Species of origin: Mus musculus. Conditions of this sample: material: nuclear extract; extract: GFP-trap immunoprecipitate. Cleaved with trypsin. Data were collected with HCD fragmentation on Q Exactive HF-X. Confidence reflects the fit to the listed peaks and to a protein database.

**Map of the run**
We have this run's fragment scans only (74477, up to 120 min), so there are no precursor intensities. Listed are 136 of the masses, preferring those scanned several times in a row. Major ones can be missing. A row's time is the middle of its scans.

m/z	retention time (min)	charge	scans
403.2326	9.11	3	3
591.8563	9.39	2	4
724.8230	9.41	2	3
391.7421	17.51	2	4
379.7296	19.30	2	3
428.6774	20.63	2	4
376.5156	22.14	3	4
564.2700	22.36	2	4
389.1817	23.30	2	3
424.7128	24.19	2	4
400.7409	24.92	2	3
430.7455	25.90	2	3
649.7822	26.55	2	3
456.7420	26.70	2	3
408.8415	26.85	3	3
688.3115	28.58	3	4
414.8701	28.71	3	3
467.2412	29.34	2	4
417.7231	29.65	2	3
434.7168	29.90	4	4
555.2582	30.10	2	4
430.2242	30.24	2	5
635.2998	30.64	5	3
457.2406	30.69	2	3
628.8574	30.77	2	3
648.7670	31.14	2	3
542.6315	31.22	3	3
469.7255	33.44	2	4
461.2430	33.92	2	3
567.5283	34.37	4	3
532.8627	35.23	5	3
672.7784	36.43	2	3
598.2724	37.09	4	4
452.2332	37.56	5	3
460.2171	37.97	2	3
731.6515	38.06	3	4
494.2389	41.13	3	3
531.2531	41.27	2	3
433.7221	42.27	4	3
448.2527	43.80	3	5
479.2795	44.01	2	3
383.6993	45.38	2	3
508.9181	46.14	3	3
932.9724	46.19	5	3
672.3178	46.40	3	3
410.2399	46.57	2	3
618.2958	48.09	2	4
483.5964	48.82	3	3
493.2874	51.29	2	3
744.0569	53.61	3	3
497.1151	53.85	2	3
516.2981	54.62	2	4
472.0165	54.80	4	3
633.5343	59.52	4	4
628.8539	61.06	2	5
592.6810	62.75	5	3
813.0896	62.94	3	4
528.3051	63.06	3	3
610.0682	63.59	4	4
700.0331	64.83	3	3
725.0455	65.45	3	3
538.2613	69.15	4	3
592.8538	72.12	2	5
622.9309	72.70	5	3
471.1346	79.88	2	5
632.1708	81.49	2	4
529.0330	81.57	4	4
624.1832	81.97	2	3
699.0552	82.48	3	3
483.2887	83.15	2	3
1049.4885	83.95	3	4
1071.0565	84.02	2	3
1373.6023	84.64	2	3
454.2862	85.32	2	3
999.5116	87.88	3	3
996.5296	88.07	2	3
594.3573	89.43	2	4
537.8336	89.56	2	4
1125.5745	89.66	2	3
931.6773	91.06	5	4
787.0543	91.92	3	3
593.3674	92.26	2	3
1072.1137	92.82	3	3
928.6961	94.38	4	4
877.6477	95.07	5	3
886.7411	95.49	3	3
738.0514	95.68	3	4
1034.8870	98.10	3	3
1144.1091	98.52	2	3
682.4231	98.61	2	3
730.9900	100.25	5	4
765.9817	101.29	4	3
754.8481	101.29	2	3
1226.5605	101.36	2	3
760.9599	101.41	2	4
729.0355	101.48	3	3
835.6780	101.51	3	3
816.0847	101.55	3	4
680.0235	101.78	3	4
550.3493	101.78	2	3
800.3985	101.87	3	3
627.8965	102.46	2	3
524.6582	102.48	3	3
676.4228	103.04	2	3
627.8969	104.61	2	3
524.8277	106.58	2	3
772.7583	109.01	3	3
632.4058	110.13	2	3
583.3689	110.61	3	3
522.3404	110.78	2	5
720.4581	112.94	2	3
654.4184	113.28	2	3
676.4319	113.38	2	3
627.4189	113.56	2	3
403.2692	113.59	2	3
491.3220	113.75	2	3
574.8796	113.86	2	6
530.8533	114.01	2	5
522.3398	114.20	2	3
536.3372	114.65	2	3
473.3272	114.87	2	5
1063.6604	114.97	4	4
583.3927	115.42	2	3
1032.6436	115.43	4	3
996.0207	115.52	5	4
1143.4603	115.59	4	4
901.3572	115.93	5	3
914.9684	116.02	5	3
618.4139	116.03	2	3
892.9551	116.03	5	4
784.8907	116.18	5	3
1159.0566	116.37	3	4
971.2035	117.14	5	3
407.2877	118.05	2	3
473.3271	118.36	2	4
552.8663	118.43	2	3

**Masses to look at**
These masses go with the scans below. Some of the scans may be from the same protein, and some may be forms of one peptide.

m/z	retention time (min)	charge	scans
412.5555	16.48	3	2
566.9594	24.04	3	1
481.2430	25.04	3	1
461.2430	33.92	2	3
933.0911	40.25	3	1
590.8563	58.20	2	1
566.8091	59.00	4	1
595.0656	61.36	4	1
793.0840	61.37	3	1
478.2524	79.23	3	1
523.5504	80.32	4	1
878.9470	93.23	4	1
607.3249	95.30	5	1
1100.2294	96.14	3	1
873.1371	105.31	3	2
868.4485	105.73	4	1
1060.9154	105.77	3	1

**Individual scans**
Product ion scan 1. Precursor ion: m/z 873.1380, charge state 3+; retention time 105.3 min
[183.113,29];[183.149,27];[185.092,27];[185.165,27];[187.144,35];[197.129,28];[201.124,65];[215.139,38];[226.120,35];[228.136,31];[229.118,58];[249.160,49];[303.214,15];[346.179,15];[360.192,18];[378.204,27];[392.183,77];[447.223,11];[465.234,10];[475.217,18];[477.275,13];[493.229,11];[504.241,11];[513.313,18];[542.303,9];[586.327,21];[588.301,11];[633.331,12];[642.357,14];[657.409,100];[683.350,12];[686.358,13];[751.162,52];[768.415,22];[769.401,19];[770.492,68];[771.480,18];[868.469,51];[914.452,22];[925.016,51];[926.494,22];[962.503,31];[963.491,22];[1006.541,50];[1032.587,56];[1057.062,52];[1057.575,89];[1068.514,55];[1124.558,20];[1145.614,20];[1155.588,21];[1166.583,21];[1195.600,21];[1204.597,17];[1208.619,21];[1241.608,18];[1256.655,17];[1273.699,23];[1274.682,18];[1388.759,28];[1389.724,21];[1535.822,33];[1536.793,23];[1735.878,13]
Possible peptides:
#1 LDYITYLSIFDQLFDIPKERK 99%
Protein: Splicing factor 3A subunit 3 (Sf3a3, Q9D554)
Fragment annotation: 201.124 a2+; 229.118 b2+; 303.214 y2+; 360.192 internal-YIT-H2O; 378.204 internal-YIT; 392.183 b3+; 465.234 internal-TYLS; 477.275 internal-YLSI; 493.229 internal-DYIT; 588.301 b5-H2O+; 657.409 y5+; 768.415 y12++; 770.492 y6+; 868.469 y14++; 925.016 y15++; 1006.541 y16++; 1032.587 y8+; 1057.062 y17++; 1388.759 y11+; 1535.822 y12+

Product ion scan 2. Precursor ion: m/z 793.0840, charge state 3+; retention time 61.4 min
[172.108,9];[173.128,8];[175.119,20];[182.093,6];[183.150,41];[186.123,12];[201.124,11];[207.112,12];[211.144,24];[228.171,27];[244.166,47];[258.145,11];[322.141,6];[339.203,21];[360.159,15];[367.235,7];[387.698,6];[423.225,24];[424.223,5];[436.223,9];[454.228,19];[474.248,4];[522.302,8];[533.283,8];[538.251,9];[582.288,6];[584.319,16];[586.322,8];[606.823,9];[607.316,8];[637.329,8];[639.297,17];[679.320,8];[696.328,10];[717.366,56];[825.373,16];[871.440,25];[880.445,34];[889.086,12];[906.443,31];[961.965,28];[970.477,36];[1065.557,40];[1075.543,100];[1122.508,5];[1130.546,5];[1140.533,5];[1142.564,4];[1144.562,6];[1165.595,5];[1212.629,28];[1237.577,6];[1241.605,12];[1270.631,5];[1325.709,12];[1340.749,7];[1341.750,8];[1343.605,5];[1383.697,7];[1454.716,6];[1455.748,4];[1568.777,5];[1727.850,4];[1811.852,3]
Possible peptides:
#1 VKPLQDQNELFGKIQTDFEK 99%
Protein: Splicing factor 3A subunit 3 (Sf3a3, Q9D554)
Fragment annotation: 186.123 internal-GK; 211.144 b2-NH3+; 228.171 b2+; 258.145 y2-H2O+; 339.203 internal-PLQ; 423.225 y3+; 454.228 internal-PLQD; 533.283 y9++; 538.251 y4+; 582.288 internal-PLQDQ; 606.823 y10++; 639.297 y5+; 696.328 internal-PLQDQN; 717.366 y18+++; 880.445 y7+; 906.443 y15++; 961.965 y16-NH3++; 970.477 y16++; 1065.557 y9+; 1075.543 y18++; 1212.629 y10+; 1325.709 y11+; 1568.777 y13+
Apparently also in the isolation window: YASIEKNGEFFMSPHDFVTR (3+), giving 175.119 y1+; 322.141 b3+; 522.302 y4+; 637.329 y5+; 871.440 y7+; 1811.852 y15+

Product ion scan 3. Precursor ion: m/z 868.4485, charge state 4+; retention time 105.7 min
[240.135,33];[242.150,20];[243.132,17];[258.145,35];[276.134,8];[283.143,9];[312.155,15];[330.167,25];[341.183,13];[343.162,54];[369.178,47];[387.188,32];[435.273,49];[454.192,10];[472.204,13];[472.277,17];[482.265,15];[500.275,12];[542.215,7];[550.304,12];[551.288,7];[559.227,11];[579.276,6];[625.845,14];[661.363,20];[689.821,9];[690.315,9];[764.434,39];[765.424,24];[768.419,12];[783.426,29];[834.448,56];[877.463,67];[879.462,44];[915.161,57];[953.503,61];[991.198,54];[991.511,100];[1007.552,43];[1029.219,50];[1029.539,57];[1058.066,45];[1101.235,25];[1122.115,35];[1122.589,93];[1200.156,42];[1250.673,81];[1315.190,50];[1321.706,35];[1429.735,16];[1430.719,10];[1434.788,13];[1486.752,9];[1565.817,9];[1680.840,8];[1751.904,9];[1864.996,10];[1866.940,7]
Possible peptides:
#1 GLSELNDIETGVQHILADMIAKDKDTLDFIR 99%
Protein: S1 RNA-binding domain-containing protein 1 (Srbd1, Q497V5)
Fragment annotation: 240.135 b3-H2O+; 243.132 internal-EL; 258.145 b3+; 312.155 internal-LSE-H2O; 330.167 internal-LSE; 343.162 internal-LND; 369.178 b4-H2O+; 387.188 b4+; 435.273 y3+; 472.204 internal-ELND; 472.277 a5+; 482.265 b5-H2O+; 500.275 b5+; 550.304 y4+; 625.845 y10++; 661.363 y11++; 764.434 y6+; 783.426 y13++; 879.462 y7+; 991.198 y26+++; 1007.552 y8+; 1058.066 y18++; 1122.115 y19++; 1122.589 y9+; 1200.156 y21++; 1250.673 y10+; 1315.190 y23++; 1321.706 y11+; 1434.788 y12+; 1565.817 y13+; 1680.840 y14+; 1751.904 y15+; 1864.996 y16+

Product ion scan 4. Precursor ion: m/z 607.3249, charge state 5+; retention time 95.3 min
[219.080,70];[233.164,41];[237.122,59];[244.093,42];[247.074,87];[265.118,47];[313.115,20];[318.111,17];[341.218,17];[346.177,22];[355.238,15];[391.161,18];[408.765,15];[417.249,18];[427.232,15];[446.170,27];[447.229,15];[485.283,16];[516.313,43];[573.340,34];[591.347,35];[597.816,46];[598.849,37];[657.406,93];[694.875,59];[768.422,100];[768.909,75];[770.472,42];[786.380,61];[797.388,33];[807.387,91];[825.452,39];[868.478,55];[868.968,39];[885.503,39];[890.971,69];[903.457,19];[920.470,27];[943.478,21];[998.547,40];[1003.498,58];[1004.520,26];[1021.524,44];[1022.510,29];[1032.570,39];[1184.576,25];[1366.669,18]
Relative to scan 1, this peptide measures about 415.20 Da heavier. Recurring here: scan 1's y5+, y8+, y12++ and y14++. Moved by the same mass: that scan's b3+ to 807.387 (b7+ here).
Possible peptides:
#1 ASEKLDYITYLSIFDQLFDIPKERK 90%
Protein: Splicing factor 3A subunit 3 (Sf3a3, Q9D554)
Fragment annotation: 391.161 internal-FDQ; 573.340 y9++; 657.406 y5+; 694.875 y11++; 768.422 y12++; 807.387 b7+; 868.478 y14++; 885.503 y7+; 903.457 b8-NH3+; 920.470 b8+; 1003.498 b9-H2O+; 1021.524 b9+; 1032.570 y8+; 1184.576 b10+; 1366.669 b12-H2O+

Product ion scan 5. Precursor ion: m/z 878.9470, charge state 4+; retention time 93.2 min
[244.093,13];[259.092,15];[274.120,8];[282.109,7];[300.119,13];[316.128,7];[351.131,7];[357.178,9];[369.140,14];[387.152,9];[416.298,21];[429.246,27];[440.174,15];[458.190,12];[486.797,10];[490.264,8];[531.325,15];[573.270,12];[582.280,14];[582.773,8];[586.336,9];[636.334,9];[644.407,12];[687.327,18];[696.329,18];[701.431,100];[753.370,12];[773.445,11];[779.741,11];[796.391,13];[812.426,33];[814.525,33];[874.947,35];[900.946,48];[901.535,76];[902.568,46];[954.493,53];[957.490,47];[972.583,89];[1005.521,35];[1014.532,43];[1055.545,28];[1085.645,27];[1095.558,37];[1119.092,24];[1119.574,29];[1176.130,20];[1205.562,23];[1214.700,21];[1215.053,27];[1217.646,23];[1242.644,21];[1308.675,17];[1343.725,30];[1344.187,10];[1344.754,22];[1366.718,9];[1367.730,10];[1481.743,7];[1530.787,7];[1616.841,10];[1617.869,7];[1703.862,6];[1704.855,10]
Possible peptides:
#1 ETSSALTHAGAHLDLSAFSSWEELASLGLDRLK 90%
Protein: Splicing factor 3A subunit 3 (Sf3a3, Q9D554)
Fragment annotation: 300.119 b3-H2O+; 387.152 b4-H2O+; 416.298 y3+; 458.190 b5-H2O+; 486.797 y9++; 531.325 y4+; 573.270 b12-H2O++; 582.280 b12++; 644.407 y5+; 687.327 b14-H2O++; 696.329 b14++; 701.431 y6+; 796.391 b16++; 814.525 y7+; 901.535 y8+; 972.583 y9+; 1119.092 y20++; 1205.562 b23-H2O++; 1214.700 y11+; 1616.841 y14+

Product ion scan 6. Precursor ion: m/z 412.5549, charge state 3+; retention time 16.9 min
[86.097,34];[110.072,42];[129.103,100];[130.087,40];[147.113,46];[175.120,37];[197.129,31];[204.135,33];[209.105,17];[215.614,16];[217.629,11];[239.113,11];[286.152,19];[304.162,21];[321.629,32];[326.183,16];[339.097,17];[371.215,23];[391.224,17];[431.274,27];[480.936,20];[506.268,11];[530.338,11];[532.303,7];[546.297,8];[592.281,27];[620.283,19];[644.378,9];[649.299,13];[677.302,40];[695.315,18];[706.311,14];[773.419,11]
Possible peptides:
#1 [Gln->pyro-Glu]-QLTHENVQRK 99%
Protein: Splicing factor 3A subunit 3 (Sf3a3, Q9D554)
Fragment annotation: 86.097 Imm-L/I; 110.072 Imm-H; 129.103 y1-H2O+; 130.087 y1-NH3+; 147.113 y1+; 197.129 a2+; 431.274 y3+; 506.268 y8++; 530.338 y4+; 592.281 b5+; 644.378 y5+; 706.311 b6+; 773.419 y6+

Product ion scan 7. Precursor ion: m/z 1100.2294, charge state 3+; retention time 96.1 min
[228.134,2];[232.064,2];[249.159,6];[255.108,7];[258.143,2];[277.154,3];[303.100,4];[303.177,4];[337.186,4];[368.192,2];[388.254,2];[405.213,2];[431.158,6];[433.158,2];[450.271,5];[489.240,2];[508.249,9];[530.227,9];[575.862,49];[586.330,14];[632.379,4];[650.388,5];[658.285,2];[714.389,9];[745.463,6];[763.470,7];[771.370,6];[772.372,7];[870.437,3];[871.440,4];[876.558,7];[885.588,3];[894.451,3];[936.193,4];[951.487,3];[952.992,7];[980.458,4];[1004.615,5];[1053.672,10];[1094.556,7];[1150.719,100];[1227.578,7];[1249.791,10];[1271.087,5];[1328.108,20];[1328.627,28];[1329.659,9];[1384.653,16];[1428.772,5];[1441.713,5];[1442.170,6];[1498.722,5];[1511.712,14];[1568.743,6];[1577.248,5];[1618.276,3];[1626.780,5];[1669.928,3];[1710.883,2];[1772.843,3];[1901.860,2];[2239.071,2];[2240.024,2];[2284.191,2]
Possible peptides:
#1 RDTERNKDIAFLEAQIYEYVEILGEQR 60%
Protein: Splicing factor 3A subunit 3 (Sf3a3, Q9D554), if the peptide is right
Fragment annotation: 255.108 b2-NH3+; 303.177 y2+; 489.240 y4+; 508.249 b8++; 772.372 b6+; 894.451 b15++; 1094.556 parent-NH3+++; 1329.659 b11-NH3+; 1710.883 y14+; 2284.191 y19+

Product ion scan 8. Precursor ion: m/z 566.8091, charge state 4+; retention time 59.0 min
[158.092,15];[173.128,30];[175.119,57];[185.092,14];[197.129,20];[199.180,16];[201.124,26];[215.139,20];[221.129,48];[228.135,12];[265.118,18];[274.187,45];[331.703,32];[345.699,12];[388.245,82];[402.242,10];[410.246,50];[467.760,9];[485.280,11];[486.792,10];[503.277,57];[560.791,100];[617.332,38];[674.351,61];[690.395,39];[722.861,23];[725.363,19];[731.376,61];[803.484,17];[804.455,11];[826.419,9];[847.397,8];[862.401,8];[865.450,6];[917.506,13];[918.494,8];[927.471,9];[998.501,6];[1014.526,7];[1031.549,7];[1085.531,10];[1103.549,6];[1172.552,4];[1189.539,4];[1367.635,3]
Possible peptides:
#1 YRKELINNLDADFLREVR 99%
Protein: S1 RNA-binding domain-containing protein 1 (Srbd1, Q497V5)
Fragment annotation: 158.092 y1-NH3+; 175.119 y1+; 228.135 internal-IN; 274.187 y2+; 345.699 b5++; 402.242 b6++; 410.246 y6++; 467.760 y7++; 503.277 y8++; 560.791 y9++; 617.332 y10++; 674.351 y11++; 690.395 b5+; 722.861 y12-NH3++; 731.376 y12++; 803.484 b6+; 1014.526 b8-NH3+; 1103.549 y9-NH3+

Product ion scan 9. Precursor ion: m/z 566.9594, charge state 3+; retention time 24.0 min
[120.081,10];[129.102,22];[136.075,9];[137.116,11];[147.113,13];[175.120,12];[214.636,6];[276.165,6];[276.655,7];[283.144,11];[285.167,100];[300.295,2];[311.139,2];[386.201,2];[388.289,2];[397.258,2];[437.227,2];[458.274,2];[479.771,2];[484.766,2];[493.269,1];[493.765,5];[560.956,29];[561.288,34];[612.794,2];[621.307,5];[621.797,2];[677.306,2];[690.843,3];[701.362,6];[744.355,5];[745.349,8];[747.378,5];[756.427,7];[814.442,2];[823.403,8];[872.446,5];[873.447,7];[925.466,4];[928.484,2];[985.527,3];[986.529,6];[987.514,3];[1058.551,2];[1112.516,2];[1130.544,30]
Possible peptides:
#1 STLRDQINSDHRTR 99%
Protein: Splicing factor 3A subunit 3 (Sf3a3, Q9D554)
Fragment annotation: 175.120 y1+; 276.165 y2+; 276.655 y4-NH3++; 285.167 y4++; 386.201 y6++; 458.274 b4+; 560.956 parent-H2O+++; 561.288 parent-NH3+++; 612.794 y10-NH3++; 621.307 y10++; 690.843 y11-NH3++; 701.362 b6+; 747.378 y12-NH3++; 814.442 b7+; 928.484 b8+; 1112.516 b10-H2O+; 1130.544 b10+

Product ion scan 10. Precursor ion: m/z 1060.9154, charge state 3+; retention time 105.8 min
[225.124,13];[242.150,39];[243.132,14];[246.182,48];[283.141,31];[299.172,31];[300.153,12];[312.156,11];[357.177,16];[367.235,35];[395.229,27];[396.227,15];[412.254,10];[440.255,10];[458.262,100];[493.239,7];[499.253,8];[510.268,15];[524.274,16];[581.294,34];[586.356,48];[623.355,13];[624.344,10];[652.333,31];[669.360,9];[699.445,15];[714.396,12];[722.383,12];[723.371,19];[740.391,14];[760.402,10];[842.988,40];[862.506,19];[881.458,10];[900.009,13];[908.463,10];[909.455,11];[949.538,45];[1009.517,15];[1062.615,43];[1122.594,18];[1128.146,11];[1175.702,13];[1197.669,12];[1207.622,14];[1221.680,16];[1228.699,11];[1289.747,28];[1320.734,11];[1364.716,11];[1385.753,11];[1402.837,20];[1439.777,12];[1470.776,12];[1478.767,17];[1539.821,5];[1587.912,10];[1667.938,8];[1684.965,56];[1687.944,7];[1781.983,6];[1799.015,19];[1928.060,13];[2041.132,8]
Possible peptides:
#1 QLGLEGAAWTLLENPGQLNLLSYIKPDVK 99%
Protein: S1 RNA-binding domain-containing protein 1 (Srbd1, Q497V5)
Fragment annotation: 225.124 b2-NH3+; 242.150 b2+; 243.132 internal-LE; 246.182 y2+; 283.141 internal-PGQ; 299.172 b3+; 312.156 internal-PDV; 357.177 internal-LEN; 395.229 b4-NH3+; 396.227 internal-PGQL; 412.254 b4+; 440.255 y4-H2O+; 458.262 y4+; 510.268 internal-PGQLN; 524.274 b5-NH3+; 581.294 b6-NH3+; 586.356 y5+; 623.355 internal-PGQLNL; 652.333 b7-NH3+; 669.360 b7+; 699.445 y6+; 722.383 b8-H2O+; 723.371 b8-NH3+; 740.391 b8+; 842.988 y15++; 862.506 y7+; 900.009 y16++; 908.463 b9-H2O+; 909.455 b9-NH3+; 949.538 y8+; 1009.517 b10-H2O+; 1062.615 y9+; 1122.594 b11-H2O+; 1128.146 y20++; 1175.702 y10+; 1289.747 y11+; 1320.734 y24++; 1364.716 b13-H2O+; 1402.837 y12+; 1478.767 b14-H2O+; 1587.912 y14+; 1667.938 y15-NH3+; 1684.965 y15+; 1781.983 y16-NH3+; 1799.015 y16+; 1928.060 y17+; 2041.132 y18+

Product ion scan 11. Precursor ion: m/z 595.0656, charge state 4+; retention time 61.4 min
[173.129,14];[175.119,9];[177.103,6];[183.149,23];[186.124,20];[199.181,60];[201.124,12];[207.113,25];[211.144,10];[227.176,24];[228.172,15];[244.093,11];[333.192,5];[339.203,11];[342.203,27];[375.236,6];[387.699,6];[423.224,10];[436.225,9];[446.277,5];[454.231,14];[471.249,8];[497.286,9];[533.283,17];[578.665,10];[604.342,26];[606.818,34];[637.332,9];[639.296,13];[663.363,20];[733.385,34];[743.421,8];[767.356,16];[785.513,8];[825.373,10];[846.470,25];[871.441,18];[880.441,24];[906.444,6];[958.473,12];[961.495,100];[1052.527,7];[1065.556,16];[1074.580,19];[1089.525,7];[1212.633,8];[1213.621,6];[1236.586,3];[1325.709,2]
The same neutral mass as scan 2, in a different charge state and at about the same time. The peaks in common include that scan's y5+, y7+, y9+, y9++, y10+, y10++, y11+ and y15++.
Possible peptides:
#1 VKPLQDQNELFGKIQTDFEK 90%
Protein: Splicing factor 3A subunit 3 (Sf3a3, Q9D554)
Fragment annotation: 211.144 b2-NH3+; 228.172 b2+; 333.192 internal-FGK; 339.203 internal-PLQ; 423.224 y3+; 446.277 internal-LFGK; 454.231 internal-PLQD; 533.283 y9++; 606.818 y10++; 639.296 y5+; 663.363 y11++; 767.356 y6+; 880.441 y7+; 906.444 y15++; 1052.527 b9+; 1065.556 y9+; 1212.633 y10+; 1325.709 y11+
Apparently also in the isolation window: ILDLETQLSR (2+), giving 175.119 y1+; 227.176 b2+; 342.203 b3+; 375.236 y3+; 604.342 y5+; 733.385 y6+; 846.470 y7+; 961.495 y8+; 1074.580 y9+

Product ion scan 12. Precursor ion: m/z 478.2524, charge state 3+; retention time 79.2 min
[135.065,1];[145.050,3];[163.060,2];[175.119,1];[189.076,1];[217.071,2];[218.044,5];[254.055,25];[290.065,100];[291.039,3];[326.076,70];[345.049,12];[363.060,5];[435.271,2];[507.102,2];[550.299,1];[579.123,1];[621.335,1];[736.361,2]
Possible peptides:
#1 ELINNLDADFLR 90%
Protein: S1 RNA-binding domain-containing protein 1 (Srbd1, Q497V5)
Fragment annotation: 175.119 y1+; 435.271 y3+; 550.299 y4+; 621.335 y5+; 736.361 y6+

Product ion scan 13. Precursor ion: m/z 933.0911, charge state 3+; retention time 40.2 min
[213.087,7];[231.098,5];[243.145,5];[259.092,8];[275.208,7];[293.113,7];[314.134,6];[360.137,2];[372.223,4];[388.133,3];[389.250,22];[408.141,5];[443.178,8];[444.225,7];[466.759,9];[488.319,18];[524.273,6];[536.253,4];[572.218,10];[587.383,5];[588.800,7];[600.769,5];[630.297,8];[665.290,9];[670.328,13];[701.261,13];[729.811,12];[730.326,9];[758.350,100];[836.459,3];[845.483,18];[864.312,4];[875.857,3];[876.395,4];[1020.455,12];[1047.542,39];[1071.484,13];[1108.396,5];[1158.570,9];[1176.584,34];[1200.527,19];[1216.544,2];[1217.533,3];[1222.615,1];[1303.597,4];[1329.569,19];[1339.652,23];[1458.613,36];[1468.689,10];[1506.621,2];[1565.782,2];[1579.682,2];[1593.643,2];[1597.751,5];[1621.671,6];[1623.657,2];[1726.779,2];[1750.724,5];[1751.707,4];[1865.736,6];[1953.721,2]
Possible peptides:
#1 ASERWQPDTEEEYEDSSGNVVNKK 99%
Protein: Splicing factor 3A subunit 3 (Sf3a3, Q9D554)
Fragment annotation: 213.087 internal-PD; 231.098 internal-TE; 243.145 internal-NK; 259.092 internal-EE; 275.208 y2+; 293.113 internal-EY; 314.134 internal-PDT; 360.137 internal-TEE; 372.223 y3-NH3+; 388.133 internal-EEE; 389.250 y3+; 408.141 internal-YED; 443.178 internal-PDTE; 444.225 b4+; 466.759 y9++; 488.319 y4+; 524.273 y10++; 536.253 b9++; 572.218 internal-PDTEE; 587.383 y5+; 588.800 y11++; 600.769 b10++; 630.297 b5+; 665.290 b11++; 670.328 y12++; 701.261 internal-PDTEEE; 729.811 b12++; 758.350 b6+; 845.483 y8+; 875.857 b14++; 1020.455 y18++; 1047.542 y10+; 1071.484 b9+; 1158.570 y11-H2O+; 1176.584 y11+; 1200.527 b10+; 1329.569 b11+; 1339.652 y12+; 1458.613 b12+; 1468.689 y13+; 1597.751 y14+; 1621.671 b13+; 1726.779 y15+; 1750.724 b14+; 1865.736 b15+

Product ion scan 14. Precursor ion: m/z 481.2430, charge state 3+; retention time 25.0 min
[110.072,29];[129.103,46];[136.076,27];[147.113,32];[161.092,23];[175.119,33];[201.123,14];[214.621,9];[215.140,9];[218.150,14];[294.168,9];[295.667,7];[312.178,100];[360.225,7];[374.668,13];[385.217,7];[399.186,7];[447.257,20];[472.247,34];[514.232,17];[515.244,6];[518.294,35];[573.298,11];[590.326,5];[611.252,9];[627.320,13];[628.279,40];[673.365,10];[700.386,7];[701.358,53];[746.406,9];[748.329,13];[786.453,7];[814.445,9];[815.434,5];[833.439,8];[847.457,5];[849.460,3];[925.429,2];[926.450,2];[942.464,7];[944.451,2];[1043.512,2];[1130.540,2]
Compared with scan 9, the neutral mass is about 257.15 Da lighter. The peaks in common include scan 9's b6+, b7+, b10+ and y1+.
Possible peptides:
#1 STLRDQINSDHR 99%
Protein: Splicing factor 3A subunit 3 (Sf3a3, Q9D554)
Fragment annotation: 110.072 Imm-H; 161.092 a2+; 175.119 y1+; 215.140 internal-TL; 294.168 y2-H2O+; 312.178 y2+; 385.217 internal-LRD; 514.232 y4+; 573.298 b5+; 611.252 y5-NH3+; 627.320 y10++; 628.279 y5+; 673.365 a6+; 701.358 b6+; 814.445 b7+; 1130.540 b10+

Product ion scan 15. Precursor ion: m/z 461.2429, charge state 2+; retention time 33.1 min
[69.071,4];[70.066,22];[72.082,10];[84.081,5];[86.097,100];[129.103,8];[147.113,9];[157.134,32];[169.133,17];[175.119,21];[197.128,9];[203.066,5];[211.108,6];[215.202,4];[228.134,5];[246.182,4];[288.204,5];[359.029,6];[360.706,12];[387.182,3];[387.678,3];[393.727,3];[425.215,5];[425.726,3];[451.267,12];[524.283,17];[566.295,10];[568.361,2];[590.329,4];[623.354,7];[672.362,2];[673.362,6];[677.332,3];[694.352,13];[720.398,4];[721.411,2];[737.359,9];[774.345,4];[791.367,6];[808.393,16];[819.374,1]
Possible peptides:
#1 INQDYIR 99%
Protein: S1 RNA-binding domain-containing protein 1 (Srbd1, Q497V5)
Fragment annotation: 86.097 Imm-L/I; 175.119 y1+; 211.108 b2-NH3+; 228.134 b2+; 288.204 y2+; 451.267 y3+; 566.295 y4+; 677.332 y5-NH3+; 694.352 y5+; 791.367 y6-NH3+; 808.393 y6+

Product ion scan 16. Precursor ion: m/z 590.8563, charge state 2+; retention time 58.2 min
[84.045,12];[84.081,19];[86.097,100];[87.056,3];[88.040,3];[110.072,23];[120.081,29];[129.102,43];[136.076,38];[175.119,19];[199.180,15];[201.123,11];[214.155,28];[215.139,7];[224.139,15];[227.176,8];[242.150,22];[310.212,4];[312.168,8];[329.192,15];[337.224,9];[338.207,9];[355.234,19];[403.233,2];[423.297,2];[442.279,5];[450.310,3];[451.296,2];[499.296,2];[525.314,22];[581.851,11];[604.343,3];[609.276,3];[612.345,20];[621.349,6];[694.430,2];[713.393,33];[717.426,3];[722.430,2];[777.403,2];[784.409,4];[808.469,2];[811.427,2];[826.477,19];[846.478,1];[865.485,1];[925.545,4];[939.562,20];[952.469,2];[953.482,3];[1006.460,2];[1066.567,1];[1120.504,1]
Possible peptides:
#1 QLLLTSPVPGR 99%
Protein: S1 RNA-binding domain-containing protein 1 (Srbd1, Q497V5)
Fragment annotation: 84.045 Imm-Q-NH3; 86.097 Imm-L/I; 175.119 y1+; 199.180 internal-LL-CO; 214.155 a2+; 215.139 internal-LT; 224.139 b2-H2O+; 227.176 internal-LL; 242.150 b2+; 312.168 y3-NH3+; 329.192 y3+; 337.224 b3-H2O+; 338.207 b3-NH3+; 355.234 b3+; 450.310 b4-H2O+; 525.314 y5+; 581.851 parent-H2O++; 612.345 y6+; 713.393 y7+; 808.469 y8-H2O+; 826.477 y8+; 939.562 y9+

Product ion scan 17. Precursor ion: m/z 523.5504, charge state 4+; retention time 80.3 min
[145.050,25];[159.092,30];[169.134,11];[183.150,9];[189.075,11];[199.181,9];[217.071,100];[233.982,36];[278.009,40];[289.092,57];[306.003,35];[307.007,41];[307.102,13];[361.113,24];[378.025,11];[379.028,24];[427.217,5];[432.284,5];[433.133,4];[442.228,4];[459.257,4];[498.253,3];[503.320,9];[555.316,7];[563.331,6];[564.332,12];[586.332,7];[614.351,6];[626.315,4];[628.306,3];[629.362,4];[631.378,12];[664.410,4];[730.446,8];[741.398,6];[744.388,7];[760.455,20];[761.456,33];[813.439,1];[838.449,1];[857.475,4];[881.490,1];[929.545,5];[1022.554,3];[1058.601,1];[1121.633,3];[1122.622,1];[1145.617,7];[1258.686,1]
Possible peptides:
#1 LQTTVHTLQVIIDGLSQPK 90%
Protein: S1 RNA-binding domain-containing protein 1 (Srbd1, Q497V5)
Fragment annotation: 427.217 b4-NH3+; 442.228 y4-NH3+; 459.257 y4+; 555.316 y5-NH3+; 629.362 y6+; 744.388 y7+; 857.475 y8+; 1121.633 b10+

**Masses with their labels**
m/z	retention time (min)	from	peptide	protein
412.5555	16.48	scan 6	[Gln->pyro-Glu]-QLTHENVQRK	Sf3a3
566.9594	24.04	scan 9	STLRDQINSDHRTR	Sf3a3
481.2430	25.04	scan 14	STLRDQINSDHR	Sf3a3
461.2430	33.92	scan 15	INQDYIR	Srbd1
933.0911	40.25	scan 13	ASERWQPDTEEEYEDSSGNVVNKK	Sf3a3
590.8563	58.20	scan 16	QLLLTSPVPGR	Srbd1
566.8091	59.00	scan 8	YRKELINNLDADFLREVR	Srbd1
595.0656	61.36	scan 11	VKPLQDQNELFGKIQTDFEK	Sf3a3
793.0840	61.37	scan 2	VKPLQDQNELFGKIQTDFEK	Sf3a3
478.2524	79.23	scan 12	ELINNLDADFLR	Srbd1
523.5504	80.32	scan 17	LQTTVHTLQVIIDGLSQPK	Srbd1
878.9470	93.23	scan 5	ETSSALTHAGAHLDLSAFSSWEELASLGLDRLK	Sf3a3
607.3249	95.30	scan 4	ASEKLDYITYLSIFDQLFDIPKERK	Sf3a3
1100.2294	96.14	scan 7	RDTERNKDIAFLEAQIYEYVEILGEQR (uncertain)	Sf3a3, if the peptide is right
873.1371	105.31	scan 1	LDYITYLSIFDQLFDIPKERK	Sf3a3
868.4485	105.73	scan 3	GLSELNDIETGVQHILADMIAKDKDTLDFIR	Srbd1
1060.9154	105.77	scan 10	QLGLEGAAWTLLENPGQLNLLSYIKPDVK	Srbd1

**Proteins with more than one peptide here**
- Scans 1, 2, 4, 5, 6, 9, 11, 13 and 14: 8 peptides of Splicing factor 3A subunit 3 (Sf3a3, Q9D554). These scans cover residues 31-44, 154-178, 200-219, 232-264, 339-348 and 467-490 of its 501 residues. Scan 7 may belong here too.
- Scans 3, 8, 10, 12, 15, 16 and 17: 7 peptides of S1 RNA-binding domain-containing protein 1 (Srbd1, Q497V5). These scans cover residues 243-260, 324-383, 522-532, 763-769 and 862-880 of its 982 residues.